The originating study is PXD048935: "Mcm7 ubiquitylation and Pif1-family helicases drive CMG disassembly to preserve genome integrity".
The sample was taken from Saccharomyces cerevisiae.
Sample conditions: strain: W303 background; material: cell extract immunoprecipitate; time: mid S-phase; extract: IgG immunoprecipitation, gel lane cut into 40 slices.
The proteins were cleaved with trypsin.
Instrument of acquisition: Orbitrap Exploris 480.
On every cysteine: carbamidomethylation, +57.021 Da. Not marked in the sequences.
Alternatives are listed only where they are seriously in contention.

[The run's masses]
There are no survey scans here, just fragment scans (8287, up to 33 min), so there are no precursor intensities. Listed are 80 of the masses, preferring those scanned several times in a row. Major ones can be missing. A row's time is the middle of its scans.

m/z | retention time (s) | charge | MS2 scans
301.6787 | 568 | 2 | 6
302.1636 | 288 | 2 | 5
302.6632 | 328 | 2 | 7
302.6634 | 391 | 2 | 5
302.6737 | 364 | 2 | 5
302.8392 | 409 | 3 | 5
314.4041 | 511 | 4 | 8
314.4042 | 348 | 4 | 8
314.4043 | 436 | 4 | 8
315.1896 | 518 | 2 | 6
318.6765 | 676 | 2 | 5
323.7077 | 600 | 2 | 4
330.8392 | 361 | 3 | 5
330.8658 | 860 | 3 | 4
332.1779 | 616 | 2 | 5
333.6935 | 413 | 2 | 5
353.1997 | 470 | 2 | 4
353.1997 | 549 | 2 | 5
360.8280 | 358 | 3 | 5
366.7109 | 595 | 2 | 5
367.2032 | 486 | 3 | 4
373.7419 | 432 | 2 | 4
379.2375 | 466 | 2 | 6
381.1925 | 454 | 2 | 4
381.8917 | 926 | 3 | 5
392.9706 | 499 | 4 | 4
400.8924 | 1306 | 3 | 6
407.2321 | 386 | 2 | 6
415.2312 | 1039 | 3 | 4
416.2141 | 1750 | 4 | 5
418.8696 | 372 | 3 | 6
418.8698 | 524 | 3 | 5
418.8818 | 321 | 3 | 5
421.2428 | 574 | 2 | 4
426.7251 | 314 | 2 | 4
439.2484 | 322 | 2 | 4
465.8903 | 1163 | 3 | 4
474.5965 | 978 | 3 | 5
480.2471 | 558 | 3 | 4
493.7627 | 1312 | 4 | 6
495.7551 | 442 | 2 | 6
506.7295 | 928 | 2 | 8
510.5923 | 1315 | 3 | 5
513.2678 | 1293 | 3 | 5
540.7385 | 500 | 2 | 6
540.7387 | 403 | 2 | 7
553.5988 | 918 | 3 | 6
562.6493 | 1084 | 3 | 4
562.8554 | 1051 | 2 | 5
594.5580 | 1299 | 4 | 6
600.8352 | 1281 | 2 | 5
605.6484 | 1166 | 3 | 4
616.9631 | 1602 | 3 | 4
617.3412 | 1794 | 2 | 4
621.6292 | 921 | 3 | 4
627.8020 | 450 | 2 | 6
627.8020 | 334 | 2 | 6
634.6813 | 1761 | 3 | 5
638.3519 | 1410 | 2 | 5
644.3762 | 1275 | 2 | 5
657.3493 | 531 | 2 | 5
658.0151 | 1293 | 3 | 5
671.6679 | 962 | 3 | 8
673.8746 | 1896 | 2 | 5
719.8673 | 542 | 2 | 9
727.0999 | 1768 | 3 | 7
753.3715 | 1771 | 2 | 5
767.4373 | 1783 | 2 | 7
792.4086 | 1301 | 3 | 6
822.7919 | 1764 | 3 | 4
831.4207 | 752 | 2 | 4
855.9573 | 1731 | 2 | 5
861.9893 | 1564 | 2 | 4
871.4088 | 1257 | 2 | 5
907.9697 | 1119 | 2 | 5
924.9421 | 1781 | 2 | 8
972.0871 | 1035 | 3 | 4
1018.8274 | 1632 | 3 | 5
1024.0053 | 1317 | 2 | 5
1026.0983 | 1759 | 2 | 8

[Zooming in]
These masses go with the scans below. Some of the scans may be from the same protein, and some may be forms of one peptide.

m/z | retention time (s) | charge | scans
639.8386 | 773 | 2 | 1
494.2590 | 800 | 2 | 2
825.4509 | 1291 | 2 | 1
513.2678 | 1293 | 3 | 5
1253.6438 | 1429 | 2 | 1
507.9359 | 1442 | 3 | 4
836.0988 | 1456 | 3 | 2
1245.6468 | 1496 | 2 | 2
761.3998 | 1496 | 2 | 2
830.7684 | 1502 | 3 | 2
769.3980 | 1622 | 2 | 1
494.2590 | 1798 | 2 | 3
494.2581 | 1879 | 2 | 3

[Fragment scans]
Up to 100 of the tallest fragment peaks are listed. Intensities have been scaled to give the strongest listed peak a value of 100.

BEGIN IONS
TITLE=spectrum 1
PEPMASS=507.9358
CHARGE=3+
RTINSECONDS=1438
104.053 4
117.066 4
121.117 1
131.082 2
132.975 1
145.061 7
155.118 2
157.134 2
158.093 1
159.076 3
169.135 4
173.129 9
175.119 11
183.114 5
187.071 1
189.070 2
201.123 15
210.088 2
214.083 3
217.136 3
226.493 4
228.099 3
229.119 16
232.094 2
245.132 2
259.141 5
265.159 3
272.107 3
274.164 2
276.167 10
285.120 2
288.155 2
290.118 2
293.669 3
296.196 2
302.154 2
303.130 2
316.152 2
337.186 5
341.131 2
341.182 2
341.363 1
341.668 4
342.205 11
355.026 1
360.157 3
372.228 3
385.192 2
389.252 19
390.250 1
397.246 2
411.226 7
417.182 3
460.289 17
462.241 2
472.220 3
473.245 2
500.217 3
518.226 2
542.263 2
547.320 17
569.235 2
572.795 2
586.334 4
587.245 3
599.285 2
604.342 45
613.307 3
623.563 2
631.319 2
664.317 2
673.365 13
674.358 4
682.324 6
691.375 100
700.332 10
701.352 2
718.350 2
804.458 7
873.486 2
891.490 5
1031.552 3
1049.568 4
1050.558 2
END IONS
Top candidate: LDLMGTSISGSALTR [near certain]
Explained peaks: immonium M 104.053 | SG-CO internal 117.066 | GT-CO internal 131.082 | SG internal 145.061 | y1-NH3+ 158.093 | GT internal 159.076 | y1+ 175.119 | MG internal 189.070 | a2+ 201.123 | SGS-H2O internal 214.083 | LM-CO internal 217.136 | b2+ 229.119 | SGS internal 232.094 | LM internal 245.132 | y2-NH3+ 259.141 | y5-H2O++ 265.159 | MGT-H2O internal 272.107 | y5++ 274.164 | y2+ 276.167 | SIS internal 288.155 | MGT internal 290.118 | y6-H2O++ 293.669 | LMG internal 302.154 | SGSA internal 303.130 | y7-H2O++ 337.186 | b3+ 342.205 | DLM internal 360.157 | y3-NH3+ 372.228 | y3+ 389.252 | DLMG internal 417.182 | y4+ 460.289 | b4+ 473.245 | y5+ 547.320 | y6-H2O+ 586.334 | y6+ 604.342 | b6-H2O+ 613.307 | b6+ 631.319 | y7-H2O+ 673.365 | y7+ 691.375 | b7-H2O+ 700.332 | b7+ 718.350 | y8+ 804.458 | y9-H2O+ 873.486 | y9+ 891.490 | y11-H2O+ 1031.552 | y11+ 1049.568

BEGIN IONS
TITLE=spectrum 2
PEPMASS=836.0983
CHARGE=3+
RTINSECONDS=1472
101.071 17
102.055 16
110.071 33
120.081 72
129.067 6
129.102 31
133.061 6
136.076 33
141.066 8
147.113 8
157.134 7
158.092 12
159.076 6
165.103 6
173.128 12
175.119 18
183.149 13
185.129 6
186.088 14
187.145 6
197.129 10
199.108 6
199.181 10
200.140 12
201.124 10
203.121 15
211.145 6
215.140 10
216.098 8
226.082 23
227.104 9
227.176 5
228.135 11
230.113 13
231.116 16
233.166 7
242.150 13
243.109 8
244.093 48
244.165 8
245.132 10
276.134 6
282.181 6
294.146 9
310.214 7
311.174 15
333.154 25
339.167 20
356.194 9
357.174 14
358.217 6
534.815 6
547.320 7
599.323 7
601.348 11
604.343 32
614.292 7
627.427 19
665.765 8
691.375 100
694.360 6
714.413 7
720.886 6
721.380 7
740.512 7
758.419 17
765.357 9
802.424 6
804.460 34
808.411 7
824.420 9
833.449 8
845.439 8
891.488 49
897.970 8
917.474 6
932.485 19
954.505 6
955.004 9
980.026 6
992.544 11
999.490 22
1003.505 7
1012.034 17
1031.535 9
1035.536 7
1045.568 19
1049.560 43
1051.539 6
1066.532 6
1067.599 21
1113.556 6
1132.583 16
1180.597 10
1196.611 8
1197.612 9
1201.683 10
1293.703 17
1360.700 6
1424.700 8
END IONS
Relative to scan 1, the neutral mass is about 984.49 Da heavier. The peaks in common include that scan's y1+, y5+, y6+, y7+, y8+, y9+ and y11+.
Top candidate: ENLQNLEKLDLM[Oxidation]GTSISGSALTR [near certain]
Explained peaks: immonium Q 101.071 | a1+ 102.055 | y1-NH3+ 158.092 | y1+ 175.119 | a2+ 216.098 | b2-H2O+ 226.082 | b2+ 244.093 | b3-H2O+ 339.167 | NLQ internal 356.194 | b3+ 357.174 | y5+ 547.320 | y6+ 604.343 | y7+ 691.375 | b6-H2O+ 694.360 | y8+ 804.460 | b14++ 808.411 | y16++ 833.449 | y9+ 891.488 | y17++ 897.970 | y18++ 954.505 | y18++ 13C 955.004 | y10+ 992.544 | y11-H2O+ 1031.535 | y11+ 1049.560 | b10-NH3+ 1180.597 | y12+ 1196.611 | b10+ 1197.612 | y14-CH4SO+ 1360.700 | y14+ 1424.700

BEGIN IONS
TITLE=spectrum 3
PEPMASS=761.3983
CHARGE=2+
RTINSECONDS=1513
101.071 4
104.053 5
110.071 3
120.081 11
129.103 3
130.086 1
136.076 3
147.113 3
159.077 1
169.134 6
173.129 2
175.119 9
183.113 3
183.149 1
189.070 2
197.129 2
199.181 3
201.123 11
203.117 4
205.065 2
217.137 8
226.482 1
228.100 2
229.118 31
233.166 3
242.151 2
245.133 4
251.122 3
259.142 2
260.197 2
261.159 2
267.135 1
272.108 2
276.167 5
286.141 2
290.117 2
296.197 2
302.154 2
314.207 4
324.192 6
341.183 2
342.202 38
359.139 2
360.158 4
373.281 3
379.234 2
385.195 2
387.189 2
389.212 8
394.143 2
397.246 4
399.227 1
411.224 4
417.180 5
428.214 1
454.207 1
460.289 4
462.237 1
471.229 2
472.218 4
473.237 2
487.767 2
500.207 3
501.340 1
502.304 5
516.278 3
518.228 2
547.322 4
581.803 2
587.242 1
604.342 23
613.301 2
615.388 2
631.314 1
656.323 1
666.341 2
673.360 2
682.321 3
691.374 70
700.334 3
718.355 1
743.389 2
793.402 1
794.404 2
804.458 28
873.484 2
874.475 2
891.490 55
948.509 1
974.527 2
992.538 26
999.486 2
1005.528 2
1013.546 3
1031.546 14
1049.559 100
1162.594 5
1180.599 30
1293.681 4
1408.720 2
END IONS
Same neutral mass as scan 1, in a different charge state. Recurring here: scan 1's y2+, y4+, y5+, y6+, y7+, y8+, y9+ and y11+.
Top candidate: LDLMGTSISGSALTR [near certain]
Explained peaks: immonium M 104.053 | GT internal 159.077 | y1+ 175.119 | MG internal 189.070 | a2+ 201.123 | LM-CO internal 217.137 | b2+ 229.118 | LM internal 245.133 | y2-NH3+ 259.142 | MGT-H2O internal 272.108 | y2+ 276.167 | MGT internal 290.117 | LMG internal 302.154 | a3+ 314.207 | b3-H2O+ 324.192 | b3+ 342.202 | DLM internal 360.158 | DLMG internal 417.180 | y4+ 460.289 | y10-H2O++ 487.767 | y11-H2O++ 516.278 | y5+ 547.322 | y12-H2O++ 581.803 | y6+ 604.342 | b6-H2O+ 613.301 | b6+ 631.314 | y7-H2O+ 673.360 | y7+ 691.374 | b7-H2O+ 700.334 | y8+ 804.458 | y9-H2O+ 873.484 | y9+ 891.490 | y10-H2O+ 974.527 | y10+ 992.538 | y11-H2O+ 1031.546 | y11+ 1049.559 | y12-H2O+ 1162.594 | y12+ 1180.599 | y13+ 1293.681 | y14+ 1408.720

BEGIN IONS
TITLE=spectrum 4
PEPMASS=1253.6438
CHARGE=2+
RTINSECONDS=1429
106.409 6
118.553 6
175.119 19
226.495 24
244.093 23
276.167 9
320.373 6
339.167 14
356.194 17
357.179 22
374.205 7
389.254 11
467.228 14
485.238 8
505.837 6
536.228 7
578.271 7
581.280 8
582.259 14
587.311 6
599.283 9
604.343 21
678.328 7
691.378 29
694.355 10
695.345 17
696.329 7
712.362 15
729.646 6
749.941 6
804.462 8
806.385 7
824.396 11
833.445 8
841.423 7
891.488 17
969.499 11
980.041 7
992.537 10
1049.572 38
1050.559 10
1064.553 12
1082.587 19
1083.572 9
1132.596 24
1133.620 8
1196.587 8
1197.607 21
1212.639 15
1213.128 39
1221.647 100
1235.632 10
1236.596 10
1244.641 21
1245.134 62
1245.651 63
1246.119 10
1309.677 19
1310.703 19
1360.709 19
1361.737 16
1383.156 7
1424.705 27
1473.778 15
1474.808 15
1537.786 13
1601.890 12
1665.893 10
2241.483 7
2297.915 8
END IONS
Same neutral mass as scan 2, at another charge. Shared peaks include that scan's y7+, y8+, y9+, y10+, y11+, y12+, y14+ and y16++.
Top candidate: ENLQNLEKLDLM[Oxidation]GTSISGSALTR [near certain]
Explained peaks: y1+ 175.119 | b2+ 244.093 | y2+ 276.167 | b3-H2O+ 339.167 | NLQ internal 356.194 | b3+ 357.179 | y3+ 389.254 | b4-H2O+ 467.228 | b4+ 485.238 | b5-NH3+ 582.259 | y6-NH3+ 587.311 | b5+ 599.283 | y6+ 604.343 | y7+ 691.378 | b6-H2O+ 694.355 | b6-NH3+ 695.345 | b6+ 712.362 | y8+ 804.462 | y16++ 833.445 | y9+ 891.488 | b8+ 969.499 | y10+ 992.537 | y11+ 1049.572 | b9+ 1082.587 | y12-CH4SO+ 1132.596 | y12+ 1196.587 | b10+ 1197.607 | p-CH4SO++ 1221.647 | p-H2O++ 1244.641 | p-NH3++ 1245.134 | y13+ 1309.677 | b11+ 1310.703 | y14-CH4SO+ 1360.709 | y14+ 1424.705 | y15+ 1537.786 | y16-CH4SO+ 1601.890 | y16+ 1665.893

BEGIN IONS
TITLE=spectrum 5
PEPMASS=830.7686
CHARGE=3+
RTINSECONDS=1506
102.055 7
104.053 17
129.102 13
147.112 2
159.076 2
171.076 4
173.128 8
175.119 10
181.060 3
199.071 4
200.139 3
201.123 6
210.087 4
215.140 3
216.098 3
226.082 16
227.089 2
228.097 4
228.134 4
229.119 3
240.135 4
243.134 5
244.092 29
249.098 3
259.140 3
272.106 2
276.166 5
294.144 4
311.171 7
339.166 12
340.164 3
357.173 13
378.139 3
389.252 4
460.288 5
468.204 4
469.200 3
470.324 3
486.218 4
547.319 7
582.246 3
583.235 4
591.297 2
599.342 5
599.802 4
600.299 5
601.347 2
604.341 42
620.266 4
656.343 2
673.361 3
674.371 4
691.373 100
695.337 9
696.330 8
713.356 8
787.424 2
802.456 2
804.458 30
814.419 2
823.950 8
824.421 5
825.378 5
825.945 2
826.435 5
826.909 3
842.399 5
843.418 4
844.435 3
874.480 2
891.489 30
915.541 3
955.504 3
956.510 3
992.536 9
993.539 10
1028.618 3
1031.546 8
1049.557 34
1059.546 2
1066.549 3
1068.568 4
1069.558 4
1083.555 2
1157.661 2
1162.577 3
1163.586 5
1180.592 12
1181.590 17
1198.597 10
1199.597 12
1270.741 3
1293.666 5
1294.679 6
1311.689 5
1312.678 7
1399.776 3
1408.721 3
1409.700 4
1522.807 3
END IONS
Compared with scan 4, the neutral mass is about 15.99 Da lighter. Shared peaks include scan 4's y2+, y3+, y6+, y7+, y8+, y9+, y10+ and y11+. Shifted by that mass: that scan's y12+ to 1180.592.
Top candidate: ENLQNLEKLDLMGTSISGSALTR [near certain]
Explained peaks: a1+ 102.055 | immonium M 104.053 | GT internal 159.076 | SI-CO internal 173.128 | y1+ 175.119 | NL-CO internal 200.139 | SI internal 201.123 | LT internal 215.140 | a2+ 216.098 | b2-H2O+ 226.082 | NL internal 228.134 | LD internal 229.119 | LE internal 243.134 | b2+ 244.092 | y2-NH3+ 259.140 | y2+ 276.166 | b3-H2O+ 339.166 | b3+ 357.173 | y3+ 389.252 | y4+ 460.288 | b4-NH3+ 468.204 | y5+ 547.319 | b5-NH3+ 582.246 | y6+ 604.341 | y7-H2O+ 673.361 | y7+ 691.373 | b6-NH3+ 695.337 | y8-NH3+ 787.424 | y8+ 804.458 | y9+ 891.489 | y10+ 992.536 | y10+ 13C 993.539 | y11-H2O+ 1031.546 | y11+ 1049.557 | y12-H2O+ 1162.577 | y12+ 1180.592

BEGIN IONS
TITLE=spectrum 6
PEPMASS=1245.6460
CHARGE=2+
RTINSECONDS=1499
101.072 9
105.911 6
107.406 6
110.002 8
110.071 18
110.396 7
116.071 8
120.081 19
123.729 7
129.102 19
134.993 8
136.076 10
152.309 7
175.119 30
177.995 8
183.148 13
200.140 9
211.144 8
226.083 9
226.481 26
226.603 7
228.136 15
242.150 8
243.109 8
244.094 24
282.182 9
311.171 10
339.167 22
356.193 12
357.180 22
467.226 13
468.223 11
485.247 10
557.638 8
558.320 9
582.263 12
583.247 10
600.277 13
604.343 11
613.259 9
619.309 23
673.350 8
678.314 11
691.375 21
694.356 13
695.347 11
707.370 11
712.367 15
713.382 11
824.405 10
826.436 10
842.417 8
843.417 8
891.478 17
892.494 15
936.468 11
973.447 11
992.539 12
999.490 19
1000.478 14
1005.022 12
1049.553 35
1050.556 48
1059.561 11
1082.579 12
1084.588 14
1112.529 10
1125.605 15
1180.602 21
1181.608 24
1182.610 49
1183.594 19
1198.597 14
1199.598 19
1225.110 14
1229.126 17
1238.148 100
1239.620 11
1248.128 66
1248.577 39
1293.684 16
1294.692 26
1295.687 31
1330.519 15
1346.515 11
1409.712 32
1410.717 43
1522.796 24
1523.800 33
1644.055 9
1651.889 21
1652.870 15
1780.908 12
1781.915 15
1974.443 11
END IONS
The same neutral mass as scan 5, in a different charge state and at about the same time. The peaks in common include scan 5's b3+, y1+, y6+, y7+, y9+, y10+, y11+ and y12+.
Top candidate: ENLQNLEKLDLMGTSISGSALTR [near certain]
Explained peaks: immonium Q 101.072 | y1+ 175.119 | b2-H2O+ 226.083 | b2+ 244.094 | b3-H2O+ 339.167 | NLQ internal 356.193 | b3+ 357.180 | b4-H2O+ 467.226 | b5-NH3+ 582.263 | y6+ 604.343 | y7+ 691.375 | b6-H2O+ 694.356 | b6-NH3+ 695.347 | b6+ 712.367 | y9+ 891.478 | y10+ 992.539 | y11+ 1049.553 | b9+ 1082.579 | y12+ 1180.602 | y12+ 13C 1181.608 | y13+ 1293.684 | y13+ 13C 1294.692 | y13+ 13C2 1295.687 | b16-H2O+ 1781.915

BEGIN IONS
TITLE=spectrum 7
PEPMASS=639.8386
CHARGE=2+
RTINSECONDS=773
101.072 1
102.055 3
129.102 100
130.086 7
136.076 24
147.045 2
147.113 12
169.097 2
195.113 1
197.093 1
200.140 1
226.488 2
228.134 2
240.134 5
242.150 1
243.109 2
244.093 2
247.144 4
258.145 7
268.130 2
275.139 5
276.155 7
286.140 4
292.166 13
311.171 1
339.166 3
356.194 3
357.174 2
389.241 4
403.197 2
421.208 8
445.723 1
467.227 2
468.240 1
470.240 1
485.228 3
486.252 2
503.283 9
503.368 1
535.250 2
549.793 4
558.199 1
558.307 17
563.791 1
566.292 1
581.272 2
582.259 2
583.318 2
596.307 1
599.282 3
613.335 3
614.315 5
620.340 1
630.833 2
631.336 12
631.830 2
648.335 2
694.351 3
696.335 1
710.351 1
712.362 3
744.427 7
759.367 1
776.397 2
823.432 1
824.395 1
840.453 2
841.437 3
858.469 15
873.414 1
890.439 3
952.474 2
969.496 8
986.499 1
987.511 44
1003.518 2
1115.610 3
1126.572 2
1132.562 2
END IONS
Top candidate: YKENLQNLEK [near certain]
Explained peaks: immonium Q 101.072 | immonium E 102.055 | y1-H2O+ 129.102 | y1-NH3+ 130.086 | immonium Y 136.076 | y1+ 147.113 | NL-CO internal 200.140 | NL internal 228.134 | LQ internal 242.150 | QN internal 243.109 | EN internal 244.093 | y2-H2O+ 258.145 | b2-NH3+ 275.139 | y2+ 276.155 | b2+ 292.166 | NLQ internal 356.194 | y3+ 389.241 | b3-H2O+ 403.197 | b3+ 421.208 | b7++ 445.723 | NLQN internal 470.240 | y4-NH3+ 486.252 | y4+ 503.283 | b4+ 535.250 | y9-NH3++ 549.793 | y9++ 558.307 | y5-H2O+ 613.335 | y5-NH3+ 614.315 | a5+ 620.340 | p-H2O++ 630.833 | y5+ 631.336 | b5+ 648.335 | y6+ 744.427 | b6-NH3+ 759.367 | b6+ 776.397 | y7-H2O+ 840.453 | y7-NH3+ 841.437 | y7+ 858.469 | b7-NH3+ 873.414 | b7+ 890.439 | y8-H2O+ 969.496 | b8-NH3+ 986.499 | y8+ 987.511 | b8+ 1003.518 | y9+ 1115.610 | b9+ 1132.562

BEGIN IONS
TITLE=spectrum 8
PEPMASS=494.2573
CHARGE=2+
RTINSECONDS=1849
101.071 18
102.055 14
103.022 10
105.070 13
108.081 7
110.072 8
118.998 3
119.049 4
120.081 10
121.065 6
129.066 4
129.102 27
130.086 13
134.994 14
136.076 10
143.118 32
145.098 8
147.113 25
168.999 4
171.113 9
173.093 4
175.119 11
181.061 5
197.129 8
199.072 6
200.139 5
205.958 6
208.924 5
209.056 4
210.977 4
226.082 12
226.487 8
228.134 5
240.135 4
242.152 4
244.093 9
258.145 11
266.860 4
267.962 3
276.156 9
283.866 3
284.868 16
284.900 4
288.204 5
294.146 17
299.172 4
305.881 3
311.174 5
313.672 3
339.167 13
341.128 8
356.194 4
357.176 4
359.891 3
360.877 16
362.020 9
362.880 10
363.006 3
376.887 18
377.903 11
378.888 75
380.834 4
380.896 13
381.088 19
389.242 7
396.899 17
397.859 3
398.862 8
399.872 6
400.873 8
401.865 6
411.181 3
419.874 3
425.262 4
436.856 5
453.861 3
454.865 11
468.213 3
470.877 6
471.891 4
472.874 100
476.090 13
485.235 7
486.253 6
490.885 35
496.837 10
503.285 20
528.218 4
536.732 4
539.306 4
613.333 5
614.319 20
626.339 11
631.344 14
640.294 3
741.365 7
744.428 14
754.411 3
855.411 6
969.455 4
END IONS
Relative to scan 7, the neutral mass is about 291.16 Da lighter. The peaks in common include scan 7's y1+, y2+, y3+, y4+, y5+ and y6+. Shifted by that mass: that scan's b4+ to 244.093 (b2+ here), b5+ to 357.176 (b3+ here), b6+ to 485.235 (b4+ here).
Top candidate: ENLQNLEK [near certain]
Explained peaks: immonium Q 101.071 | a1+ 102.055 | y1-H2O+ 129.102 | y1-NH3+ 130.086 | y1+ 147.113 | b2-H2O+ 226.082 | b2+ 244.093 | y2-H2O+ 258.145 | y2+ 276.156 | b3-H2O+ 339.167 | NLQ internal 356.194 | b3+ 357.176 | y3+ 389.242 | b4-NH3+ 468.213 | b4+ 485.235 | y4-NH3+ 486.253 | y4+ 503.285 | y5-H2O+ 613.333 | y5-NH3+ 614.319 | y5+ 631.344 | y6+ 744.428

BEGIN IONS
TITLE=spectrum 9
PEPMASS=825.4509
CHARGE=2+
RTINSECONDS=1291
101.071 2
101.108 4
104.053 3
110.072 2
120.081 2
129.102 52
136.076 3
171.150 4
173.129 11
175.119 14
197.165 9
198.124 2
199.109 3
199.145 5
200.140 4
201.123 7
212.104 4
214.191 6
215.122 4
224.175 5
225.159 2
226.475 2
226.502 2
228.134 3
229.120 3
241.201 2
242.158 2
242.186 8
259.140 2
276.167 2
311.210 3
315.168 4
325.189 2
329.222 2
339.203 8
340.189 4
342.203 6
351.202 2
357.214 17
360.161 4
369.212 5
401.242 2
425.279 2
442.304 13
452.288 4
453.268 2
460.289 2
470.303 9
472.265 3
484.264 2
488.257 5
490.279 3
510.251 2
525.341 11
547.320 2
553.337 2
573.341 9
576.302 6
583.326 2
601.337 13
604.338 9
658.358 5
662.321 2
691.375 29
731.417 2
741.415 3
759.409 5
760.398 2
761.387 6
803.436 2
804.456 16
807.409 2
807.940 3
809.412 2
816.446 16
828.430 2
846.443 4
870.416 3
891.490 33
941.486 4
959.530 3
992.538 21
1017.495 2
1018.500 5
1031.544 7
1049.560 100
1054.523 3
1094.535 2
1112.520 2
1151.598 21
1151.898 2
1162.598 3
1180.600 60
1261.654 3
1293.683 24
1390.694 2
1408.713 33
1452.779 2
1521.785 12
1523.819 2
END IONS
Compared with scan 1, the neutral mass is about 128.10 Da heavier. Shared peaks include scan 1's y2+, y4+, y5+, y6+, y7+, y8+, y9+ and y11+. Moved by the same mass: scan 1's b2+ to 357.214 (b3+ here), b3+ to 470.303 (b4+ here), b4+ to 601.337 (b5+ here), b6+ to 759.409 (b7+ here), b7+ to 846.443 (b8+ here).
Top candidate: KLDLMGTSISGSALTR [near certain]
Explained peaks: a1+ 101.108 | immonium M 104.053 | SI-CO internal 173.129 | y1+ 175.119 | SI internal 201.123 | a2+ 214.191 | b2-H2O+ 224.175 | b2-NH3+ 225.159 | LD internal 229.120 | b2+ 242.186 | y2-NH3+ 259.140 | y2+ 276.167 | a3+ 329.222 | b3-H2O+ 339.203 | b3-NH3+ 340.189 | LDL internal 342.203 | b3+ 357.214 | DLM internal 360.161 | a4+ 442.304 | b4-H2O+ 452.288 | b4-NH3+ 453.268 | y4+ 460.289 | b4+ 470.303 | y10-NH3++ 488.257 | y5+ 547.320 | a5+ 573.341 | b5-H2O+ 583.326 | b5+ 601.337 | y6+ 604.338 | b6+ 658.358 | y7+ 691.375 | a7+ 731.417 | b7+ 759.409 | y8+ 804.456 | p-H2O++ 816.446 | b8-H2O+ 828.430 | b8+ 846.443 | y9+ 891.490 | b9+ 959.530 | y10+ 992.538 | y11-H2O+ 1031.544 | y11+ 1049.560 | y12-H2O+ 1162.598 | y12+ 1180.600 | b13+ 1261.654 | y13+ 1293.683 | y14-H2O+ 1390.694 | y14+ 1408.713 | y15+ 1521.785

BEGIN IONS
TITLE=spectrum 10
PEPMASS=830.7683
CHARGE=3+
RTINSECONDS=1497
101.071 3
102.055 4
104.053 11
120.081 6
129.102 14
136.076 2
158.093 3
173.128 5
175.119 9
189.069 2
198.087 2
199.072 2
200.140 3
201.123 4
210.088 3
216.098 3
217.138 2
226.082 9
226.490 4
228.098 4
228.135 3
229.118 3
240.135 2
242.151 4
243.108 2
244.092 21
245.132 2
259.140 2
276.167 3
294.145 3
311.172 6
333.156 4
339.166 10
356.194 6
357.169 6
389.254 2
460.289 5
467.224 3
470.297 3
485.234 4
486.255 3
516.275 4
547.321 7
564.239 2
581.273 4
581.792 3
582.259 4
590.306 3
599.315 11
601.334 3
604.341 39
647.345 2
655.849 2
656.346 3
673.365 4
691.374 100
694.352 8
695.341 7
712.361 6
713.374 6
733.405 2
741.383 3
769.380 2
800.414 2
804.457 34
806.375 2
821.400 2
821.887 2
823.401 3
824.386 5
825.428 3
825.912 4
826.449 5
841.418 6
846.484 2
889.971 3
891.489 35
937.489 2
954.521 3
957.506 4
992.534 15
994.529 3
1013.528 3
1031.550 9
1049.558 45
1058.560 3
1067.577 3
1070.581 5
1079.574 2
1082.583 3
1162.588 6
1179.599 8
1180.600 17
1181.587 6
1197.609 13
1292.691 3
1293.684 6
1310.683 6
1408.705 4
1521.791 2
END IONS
Same precursor as scan 5 and at about the same time. Recurring here: scan 5's y5+, y6+, y7+, y8+, y9+, y10+, y11+ and y12+.
Top candidate: ENLQNLEKLDLMGTSISGSALTR [near certain]
Explained peaks: immonium Q 101.071 | a1+ 102.055 | immonium M 104.053 | y1-NH3+ 158.093 | SI-CO internal 173.128 | y1+ 175.119 | MG internal 189.069 | NL-CO internal 200.140 | SI internal 201.123 | a2+ 216.098 | LM-CO internal 217.138 | b2-H2O+ 226.082 | NL internal 228.135 | LD internal 229.118 | LQ internal 242.151 | QN internal 243.108 | b2+ 244.092 | LM internal 245.132 | y2-NH3+ 259.140 | y2+ 276.167 | b3-H2O+ 339.166 | NLQ internal 356.194 | y3+ 389.254 | y4+ 460.289 | b4-H2O+ 467.224 | KLDL internal 470.297 | b4+ 485.234 | EKLD internal 486.255 | y11-H2O++ 516.275 | y5+ 547.321 | b5-H2O+ 581.273 | y12-H2O++ 581.792 | b5-NH3+ 582.259 | b10-H2O++ 590.306 | b10++ 599.315 | y6+ 604.341 | y13++ 647.345 | b11++ 655.849 | b11++ 13C 656.346 | y7-H2O+ 673.365 | y7+ 691.374 | b6-H2O+ 694.352 | b6-NH3+ 695.341 | b6+ 712.361 | b14++ 800.414 | y8+ 804.457 | b7-H2O+ 823.401 | b7-NH3+ 824.386 | y17++ 889.971 | y9+ 891.489 | y10+ 992.534 | y19-H2O++ 994.529 | y11-H2O+ 1031.550 | y11+ 1049.558 | y20-H2O++ 1058.560 | b9+ 1082.583 | y12-H2O+ 1162.588 | b10-H2O+ 1179.599 | y12+ 1180.600 | b10+ 1197.609 | b11-H2O+ 1292.691 | y13+ 1293.684 | b11+ 1310.683 | y14+ 1408.705 | y15+ 1521.791

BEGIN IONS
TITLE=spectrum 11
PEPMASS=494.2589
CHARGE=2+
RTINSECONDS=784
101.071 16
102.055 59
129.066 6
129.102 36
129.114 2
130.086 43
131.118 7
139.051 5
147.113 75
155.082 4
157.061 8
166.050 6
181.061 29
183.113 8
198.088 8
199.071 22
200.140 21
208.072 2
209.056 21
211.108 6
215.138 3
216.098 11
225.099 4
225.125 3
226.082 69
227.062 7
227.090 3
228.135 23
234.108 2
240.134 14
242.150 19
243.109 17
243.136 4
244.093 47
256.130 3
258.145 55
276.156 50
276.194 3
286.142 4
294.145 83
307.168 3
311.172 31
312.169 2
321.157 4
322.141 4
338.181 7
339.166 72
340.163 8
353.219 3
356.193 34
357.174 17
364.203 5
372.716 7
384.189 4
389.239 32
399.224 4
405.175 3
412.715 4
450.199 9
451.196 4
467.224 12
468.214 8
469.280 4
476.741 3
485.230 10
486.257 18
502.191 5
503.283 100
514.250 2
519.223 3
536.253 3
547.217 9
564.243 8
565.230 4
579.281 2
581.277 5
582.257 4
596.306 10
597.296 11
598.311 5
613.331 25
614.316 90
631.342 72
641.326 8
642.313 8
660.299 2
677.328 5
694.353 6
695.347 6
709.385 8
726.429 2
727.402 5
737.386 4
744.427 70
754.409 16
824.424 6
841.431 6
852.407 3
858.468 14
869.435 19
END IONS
The same precursor as scan 8, but 18 min earlier. The peaks in common include that scan's b3+, b4+, y1+, y2+, y3+, y4+, y5+ and y6+.
Top candidate: ENLQNLEK [near certain]
Explained peaks: immonium Q 101.071 | a1+ 102.055 | y1-H2O+ 129.102 | y1-NH3+ 130.086 | y1+ 147.113 | NL-CO internal 200.140 | LE-CO internal 215.138 | a2+ 216.098 | LE-H2O internal 225.125 | b2-H2O+ 226.082 | NL internal 228.135 | LQ internal 242.150 | QN internal 243.109 | LE internal 243.136 | b2+ 244.093 | y2-H2O+ 258.145 | y2+ 276.156 | y5-H2O++ 307.168 | b3-H2O+ 339.166 | NLQ internal 356.193 | b3+ 357.174 | y6-NH3++ 364.203 | y6++ 372.716 | y3+ 389.239 | b4-H2O+ 467.224 | LQNL internal 469.280 | b4+ 485.230 | y4-NH3+ 486.257 | y4+ 503.283 | b5-NH3+ 582.257 | y5-H2O+ 613.331 | y5-NH3+ 614.316 | y5+ 631.342 | b6-H2O+ 694.353 | y6-NH3+ 727.402 | y6+ 744.427 | y7+ 858.468

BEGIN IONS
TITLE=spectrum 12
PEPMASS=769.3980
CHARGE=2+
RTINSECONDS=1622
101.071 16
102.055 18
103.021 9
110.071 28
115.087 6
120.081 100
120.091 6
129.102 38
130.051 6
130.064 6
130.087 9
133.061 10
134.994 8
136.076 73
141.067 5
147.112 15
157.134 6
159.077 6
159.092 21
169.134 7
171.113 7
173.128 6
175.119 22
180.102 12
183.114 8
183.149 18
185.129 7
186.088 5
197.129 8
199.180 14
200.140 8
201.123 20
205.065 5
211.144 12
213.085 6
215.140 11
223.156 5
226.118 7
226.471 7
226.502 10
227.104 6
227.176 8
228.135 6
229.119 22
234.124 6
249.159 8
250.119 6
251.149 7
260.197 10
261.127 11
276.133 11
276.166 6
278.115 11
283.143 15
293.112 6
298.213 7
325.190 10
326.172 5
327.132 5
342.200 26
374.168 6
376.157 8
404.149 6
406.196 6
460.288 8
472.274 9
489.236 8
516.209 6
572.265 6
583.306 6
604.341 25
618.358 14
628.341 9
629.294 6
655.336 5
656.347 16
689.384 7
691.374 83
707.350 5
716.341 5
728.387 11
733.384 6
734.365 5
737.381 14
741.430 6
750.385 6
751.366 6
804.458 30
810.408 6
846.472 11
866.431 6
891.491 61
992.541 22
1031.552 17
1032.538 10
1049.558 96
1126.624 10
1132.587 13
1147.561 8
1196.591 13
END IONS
Relative to scan 1, the neutral mass is about 16.00 Da heavier. Shared peaks include that scan's y1+, y2+, y4+, y6+, y7+, y8+, y9+ and y11+. Shifted by that mass: that scan's b4+ to 489.236.
Top candidate: LDLM[Oxidation]GTSISGSALTR [near certain]
Explained peaks: y1+ 175.119 | a2+ 201.123 | b2+ 229.119 | y2+ 276.166 | b3+ 342.200 | DLM[Oxidation] internal 376.157 | y4+ 460.288 | b4+ 489.236 | b6-CH4SO+ 583.306 | y6+ 604.341 | b6-H2O+ 629.294 | y13++ 655.336 | y7+ 691.374 | y8+ 804.458 | y9+ 891.491 | y10+ 992.541 | y11-H2O+ 1031.552 | y11-NH3+ 1032.538 | y11+ 1049.558 | y12+ 1196.591

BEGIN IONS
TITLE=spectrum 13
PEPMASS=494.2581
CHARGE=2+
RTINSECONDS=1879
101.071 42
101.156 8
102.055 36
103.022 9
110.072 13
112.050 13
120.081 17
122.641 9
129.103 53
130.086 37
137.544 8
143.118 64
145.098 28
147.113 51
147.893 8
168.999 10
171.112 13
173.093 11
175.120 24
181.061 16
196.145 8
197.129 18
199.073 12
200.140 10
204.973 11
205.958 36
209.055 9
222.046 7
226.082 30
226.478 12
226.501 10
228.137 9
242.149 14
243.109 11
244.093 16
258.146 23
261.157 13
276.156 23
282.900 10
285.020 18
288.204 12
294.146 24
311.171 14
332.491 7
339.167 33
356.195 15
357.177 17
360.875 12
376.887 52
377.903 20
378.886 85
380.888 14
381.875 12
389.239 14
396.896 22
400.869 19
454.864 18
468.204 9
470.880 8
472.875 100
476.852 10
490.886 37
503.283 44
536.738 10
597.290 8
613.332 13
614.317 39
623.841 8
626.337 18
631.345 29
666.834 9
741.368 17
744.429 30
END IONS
Same precursor as scan 11, but 18 min later. Shared peaks include that scan's b2+, b3+, y1+, y2+, y3+, y4+, y5+ and y6+.
Top candidate: ENLQNLEK [very likely]
Explained peaks: immonium Q 101.071 | a1+ 102.055 | y1-H2O+ 129.103 | y1-NH3+ 130.086 | y1+ 147.113 | b2-H2O+ 226.082 | b2+ 244.093 | y2-H2O+ 258.146 | y2+ 276.156 | b3-H2O+ 339.167 | NLQ internal 356.195 | b3+ 357.177 | y3+ 389.239 | b4-NH3+ 468.204 | y4+ 503.283 | y5-H2O+ 613.332 | y5-NH3+ 614.317 | y5+ 631.345 | y6+ 744.429

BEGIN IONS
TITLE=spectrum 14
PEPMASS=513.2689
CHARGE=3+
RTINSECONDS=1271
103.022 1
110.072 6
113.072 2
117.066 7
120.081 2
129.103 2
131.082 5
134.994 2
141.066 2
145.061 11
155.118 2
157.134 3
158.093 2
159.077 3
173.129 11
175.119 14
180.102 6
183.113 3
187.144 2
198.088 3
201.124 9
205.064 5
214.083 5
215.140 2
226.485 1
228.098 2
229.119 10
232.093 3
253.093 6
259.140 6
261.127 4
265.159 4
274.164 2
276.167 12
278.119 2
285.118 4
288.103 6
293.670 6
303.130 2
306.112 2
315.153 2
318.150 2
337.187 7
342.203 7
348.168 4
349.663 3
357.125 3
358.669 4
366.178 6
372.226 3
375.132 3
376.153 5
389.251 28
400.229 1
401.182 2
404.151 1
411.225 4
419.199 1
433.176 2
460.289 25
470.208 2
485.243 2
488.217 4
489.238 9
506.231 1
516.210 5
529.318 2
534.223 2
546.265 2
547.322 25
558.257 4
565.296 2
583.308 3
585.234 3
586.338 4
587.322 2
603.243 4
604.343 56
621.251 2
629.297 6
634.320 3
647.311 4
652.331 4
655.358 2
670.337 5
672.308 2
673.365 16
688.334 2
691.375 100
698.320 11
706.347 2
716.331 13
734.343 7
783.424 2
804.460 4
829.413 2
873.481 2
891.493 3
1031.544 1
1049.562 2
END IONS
The same neutral mass as scan 12, at another charge, but 6 min earlier. Shared peaks include that scan's y1+, y2+, y4+, y6+, y7+, y8+, y9+ and y11+.
Top candidate: LDLM[Oxidation]GTSISGSALTR [near certain]
Explained peaks: SG-CO internal 117.066 | GT-CO internal 131.082 | GT-H2O internal 141.066 | SG internal 145.061 | y1-NH3+ 158.093 | GT internal 159.077 | y1+ 175.119 | LT-CO internal 187.144 | a2+ 201.124 | M[Oxidation]G internal 205.064 | SGS-H2O internal 214.083 | LT internal 215.140 | b2+ 229.119 | SGS internal 232.093 | y2-NH3+ 259.140 | LM[Oxidation] internal 261.127 | y5-H2O++ 265.159 | y5++ 274.164 | y2+ 276.167 | M[Oxidation]GT-H2O internal 288.103 | y6-H2O++ 293.670 | SGSA internal 303.130 | M[Oxidation]GT internal 306.112 | LM[Oxidation]G internal 318.150 | y7-H2O++ 337.187 | b3+ 342.203 | y3-NH3+ 372.226 | DLM[Oxidation] internal 376.153 | y3+ 389.251 | LM[Oxidation]GT internal 419.199 | DLM[Oxidation]G internal 433.176 | y4+ 460.289 | b4+ 489.238 | b5+ 546.265 | y5+ 547.322 | b6-CH4SO+ 583.308 | y6-H2O+ 586.338 | y6-NH3+ 587.322 | y6+ 604.343 | b6-H2O+ 629.297 | b6+ 647.311 | y7-H2O+ 673.365 | y7+ 691.375 | a7+ 706.347 | b7-H2O+ 716.331 | b7+ 734.343 | b8-CH4SO+ 783.424 | y8+ 804.460 | b8-H2O+ 829.413 | y9-H2O+ 873.481 | y9+ 891.493 | y11-H2O+ 1031.544 | y11+ 1049.562

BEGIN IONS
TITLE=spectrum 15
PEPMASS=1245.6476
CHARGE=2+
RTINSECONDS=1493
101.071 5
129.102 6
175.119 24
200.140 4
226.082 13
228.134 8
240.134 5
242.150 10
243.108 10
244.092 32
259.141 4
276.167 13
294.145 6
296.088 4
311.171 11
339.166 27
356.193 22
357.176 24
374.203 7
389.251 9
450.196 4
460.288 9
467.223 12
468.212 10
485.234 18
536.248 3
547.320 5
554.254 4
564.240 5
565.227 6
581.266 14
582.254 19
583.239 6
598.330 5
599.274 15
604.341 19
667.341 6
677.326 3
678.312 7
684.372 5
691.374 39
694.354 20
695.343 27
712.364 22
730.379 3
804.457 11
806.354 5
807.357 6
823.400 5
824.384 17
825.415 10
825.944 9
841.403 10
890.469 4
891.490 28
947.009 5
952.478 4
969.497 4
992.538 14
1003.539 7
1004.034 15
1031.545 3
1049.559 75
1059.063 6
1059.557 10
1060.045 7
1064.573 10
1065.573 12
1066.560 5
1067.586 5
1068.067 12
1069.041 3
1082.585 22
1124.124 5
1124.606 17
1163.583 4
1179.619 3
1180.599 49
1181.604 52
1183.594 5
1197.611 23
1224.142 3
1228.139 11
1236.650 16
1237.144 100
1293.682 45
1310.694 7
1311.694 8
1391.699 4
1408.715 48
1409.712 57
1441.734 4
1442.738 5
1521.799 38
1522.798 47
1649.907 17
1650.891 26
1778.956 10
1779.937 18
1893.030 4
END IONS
The same neutral mass as scan 10, in a different charge state and at about the same time. Shared peaks include scan 10's y8+, y9+, y10+, y11+, y12+, y13+, y14+ and y15+.
Top candidate: ENLQNLEKLDLMGTSISGSALTR [near certain]
Explained peaks: immonium Q 101.071 | y1+ 175.119 | NL-CO internal 200.140 | b2-H2O+ 226.082 | NL internal 228.134 | LQ internal 242.150 | QN internal 243.108 | b2+ 244.092 | y2-NH3+ 259.141 | y2+ 276.167 | b3-H2O+ 339.166 | NLQ internal 356.193 | b3+ 357.176 | y3+ 389.251 | y4+ 460.288 | b4-H2O+ 467.223 | b4-NH3+ 468.212 | b4+ 485.234 | y5+ 547.320 | b5-H2O+ 581.266 | b5-NH3+ 582.254 | b5+ 599.274 | y6+ 604.341 | a6+ 684.372 | y7+ 691.374 | b6-H2O+ 694.354 | b6-NH3+ 695.343 | b6+ 712.364 | y8+ 804.457 | b7-H2O+ 823.400 | b7-NH3+ 824.384 | b7+ 841.403 | y9+ 891.490 | b8-NH3+ 952.478 | b8+ 969.497 | y10+ 992.538 | y19++ 1003.539 | y19++ 13C 1004.034 | y11-H2O+ 1031.545 | y11+ 1049.559 | b9-H2O+ 1064.573 | b9-H2O+ 13C 1065.573 | b9+ 1082.585 | y12-NH3+ 1163.583 | y12+ 1180.599 | y12+ 13C 1181.604 | b10+ 1197.611 | p-H2O++ 1236.650 | p-NH3++ 1237.144 | y13+ 1293.682 | b11+ 1310.694 | b11+ 13C 1311.694 | y14+ 1408.715 | y14+ 13C 1409.712 | b12+ 1441.734 | b12+ 13C 1442.738 | y15+ 1521.799 | y15+ 13C 1522.798

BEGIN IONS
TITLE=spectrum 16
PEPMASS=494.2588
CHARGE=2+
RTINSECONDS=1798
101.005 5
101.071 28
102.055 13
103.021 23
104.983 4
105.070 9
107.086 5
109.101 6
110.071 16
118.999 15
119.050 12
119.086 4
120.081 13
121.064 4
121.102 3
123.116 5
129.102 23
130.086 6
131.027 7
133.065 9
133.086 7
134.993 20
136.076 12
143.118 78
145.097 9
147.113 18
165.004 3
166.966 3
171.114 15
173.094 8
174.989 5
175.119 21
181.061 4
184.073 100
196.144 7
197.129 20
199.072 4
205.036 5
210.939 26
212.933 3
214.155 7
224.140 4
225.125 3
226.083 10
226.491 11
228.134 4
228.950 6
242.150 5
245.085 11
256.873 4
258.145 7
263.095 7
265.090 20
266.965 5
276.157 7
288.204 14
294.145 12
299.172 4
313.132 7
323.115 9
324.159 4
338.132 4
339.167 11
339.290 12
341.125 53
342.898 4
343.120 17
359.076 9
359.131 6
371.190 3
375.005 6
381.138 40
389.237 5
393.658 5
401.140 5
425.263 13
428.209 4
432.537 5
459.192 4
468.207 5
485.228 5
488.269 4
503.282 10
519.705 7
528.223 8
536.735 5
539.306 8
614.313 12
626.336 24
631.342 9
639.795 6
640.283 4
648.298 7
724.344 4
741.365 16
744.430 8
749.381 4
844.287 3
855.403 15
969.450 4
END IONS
The same precursor as scan 11, but 17 min later. Shared peaks include that scan's b4+, y1+, y2+, y3+, y4+, y5+ and y6+.
Top candidate: ENLQNLEK [very likely]
Explained peaks: immonium Q 101.071 | a1+ 102.055 | y1-H2O+ 129.102 | y1-NH3+ 130.086 | y1+ 147.113 | b2-H2O+ 226.083 | y2-H2O+ 258.145 | y2+ 276.157 | b3-H2O+ 339.167 | y3+ 389.237 | b4-NH3+ 468.207 | b4+ 485.228 | y4+ 503.282 | y5-NH3+ 614.313 | y5+ 631.342 | y6+ 744.430

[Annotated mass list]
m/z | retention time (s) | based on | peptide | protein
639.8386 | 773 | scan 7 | YKENLQNLEK | DIA2
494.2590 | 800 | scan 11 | ENLQNLEK | DIA2
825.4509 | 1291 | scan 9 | KLDLMGTSISGSALTR | DIA2
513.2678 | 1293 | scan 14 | LDLM[Oxidation]GTSISGSALTR | DIA2
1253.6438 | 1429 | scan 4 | ENLQNLEKLDLM[Oxidation]GTSISGSALTR | DIA2
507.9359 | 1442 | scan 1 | LDLMGTSISGSALTR | DIA2
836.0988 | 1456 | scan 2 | ENLQNLEKLDLM[Oxidation]GTSISGSALTR | DIA2
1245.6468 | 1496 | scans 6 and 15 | ENLQNLEKLDLMGTSISGSALTR | DIA2
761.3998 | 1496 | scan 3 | LDLMGTSISGSALTR | DIA2
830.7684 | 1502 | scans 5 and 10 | ENLQNLEKLDLMGTSISGSALTR | DIA2
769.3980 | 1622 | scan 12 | LDLM[Oxidation]GTSISGSALTR | DIA2
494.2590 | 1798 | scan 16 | ENLQNLEK | DIA2
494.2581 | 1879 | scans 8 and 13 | ENLQNLEK | DIA2

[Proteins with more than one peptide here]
- Scans 1, 2, 3, 4, 5, 6, 7, 8, 9, 10, 11, 12, 13, 14, 15 and 16: 5 peptides of Protein DIA2 (DIA2, Q08496). These scans cover residues 546-570 of its 732 residues.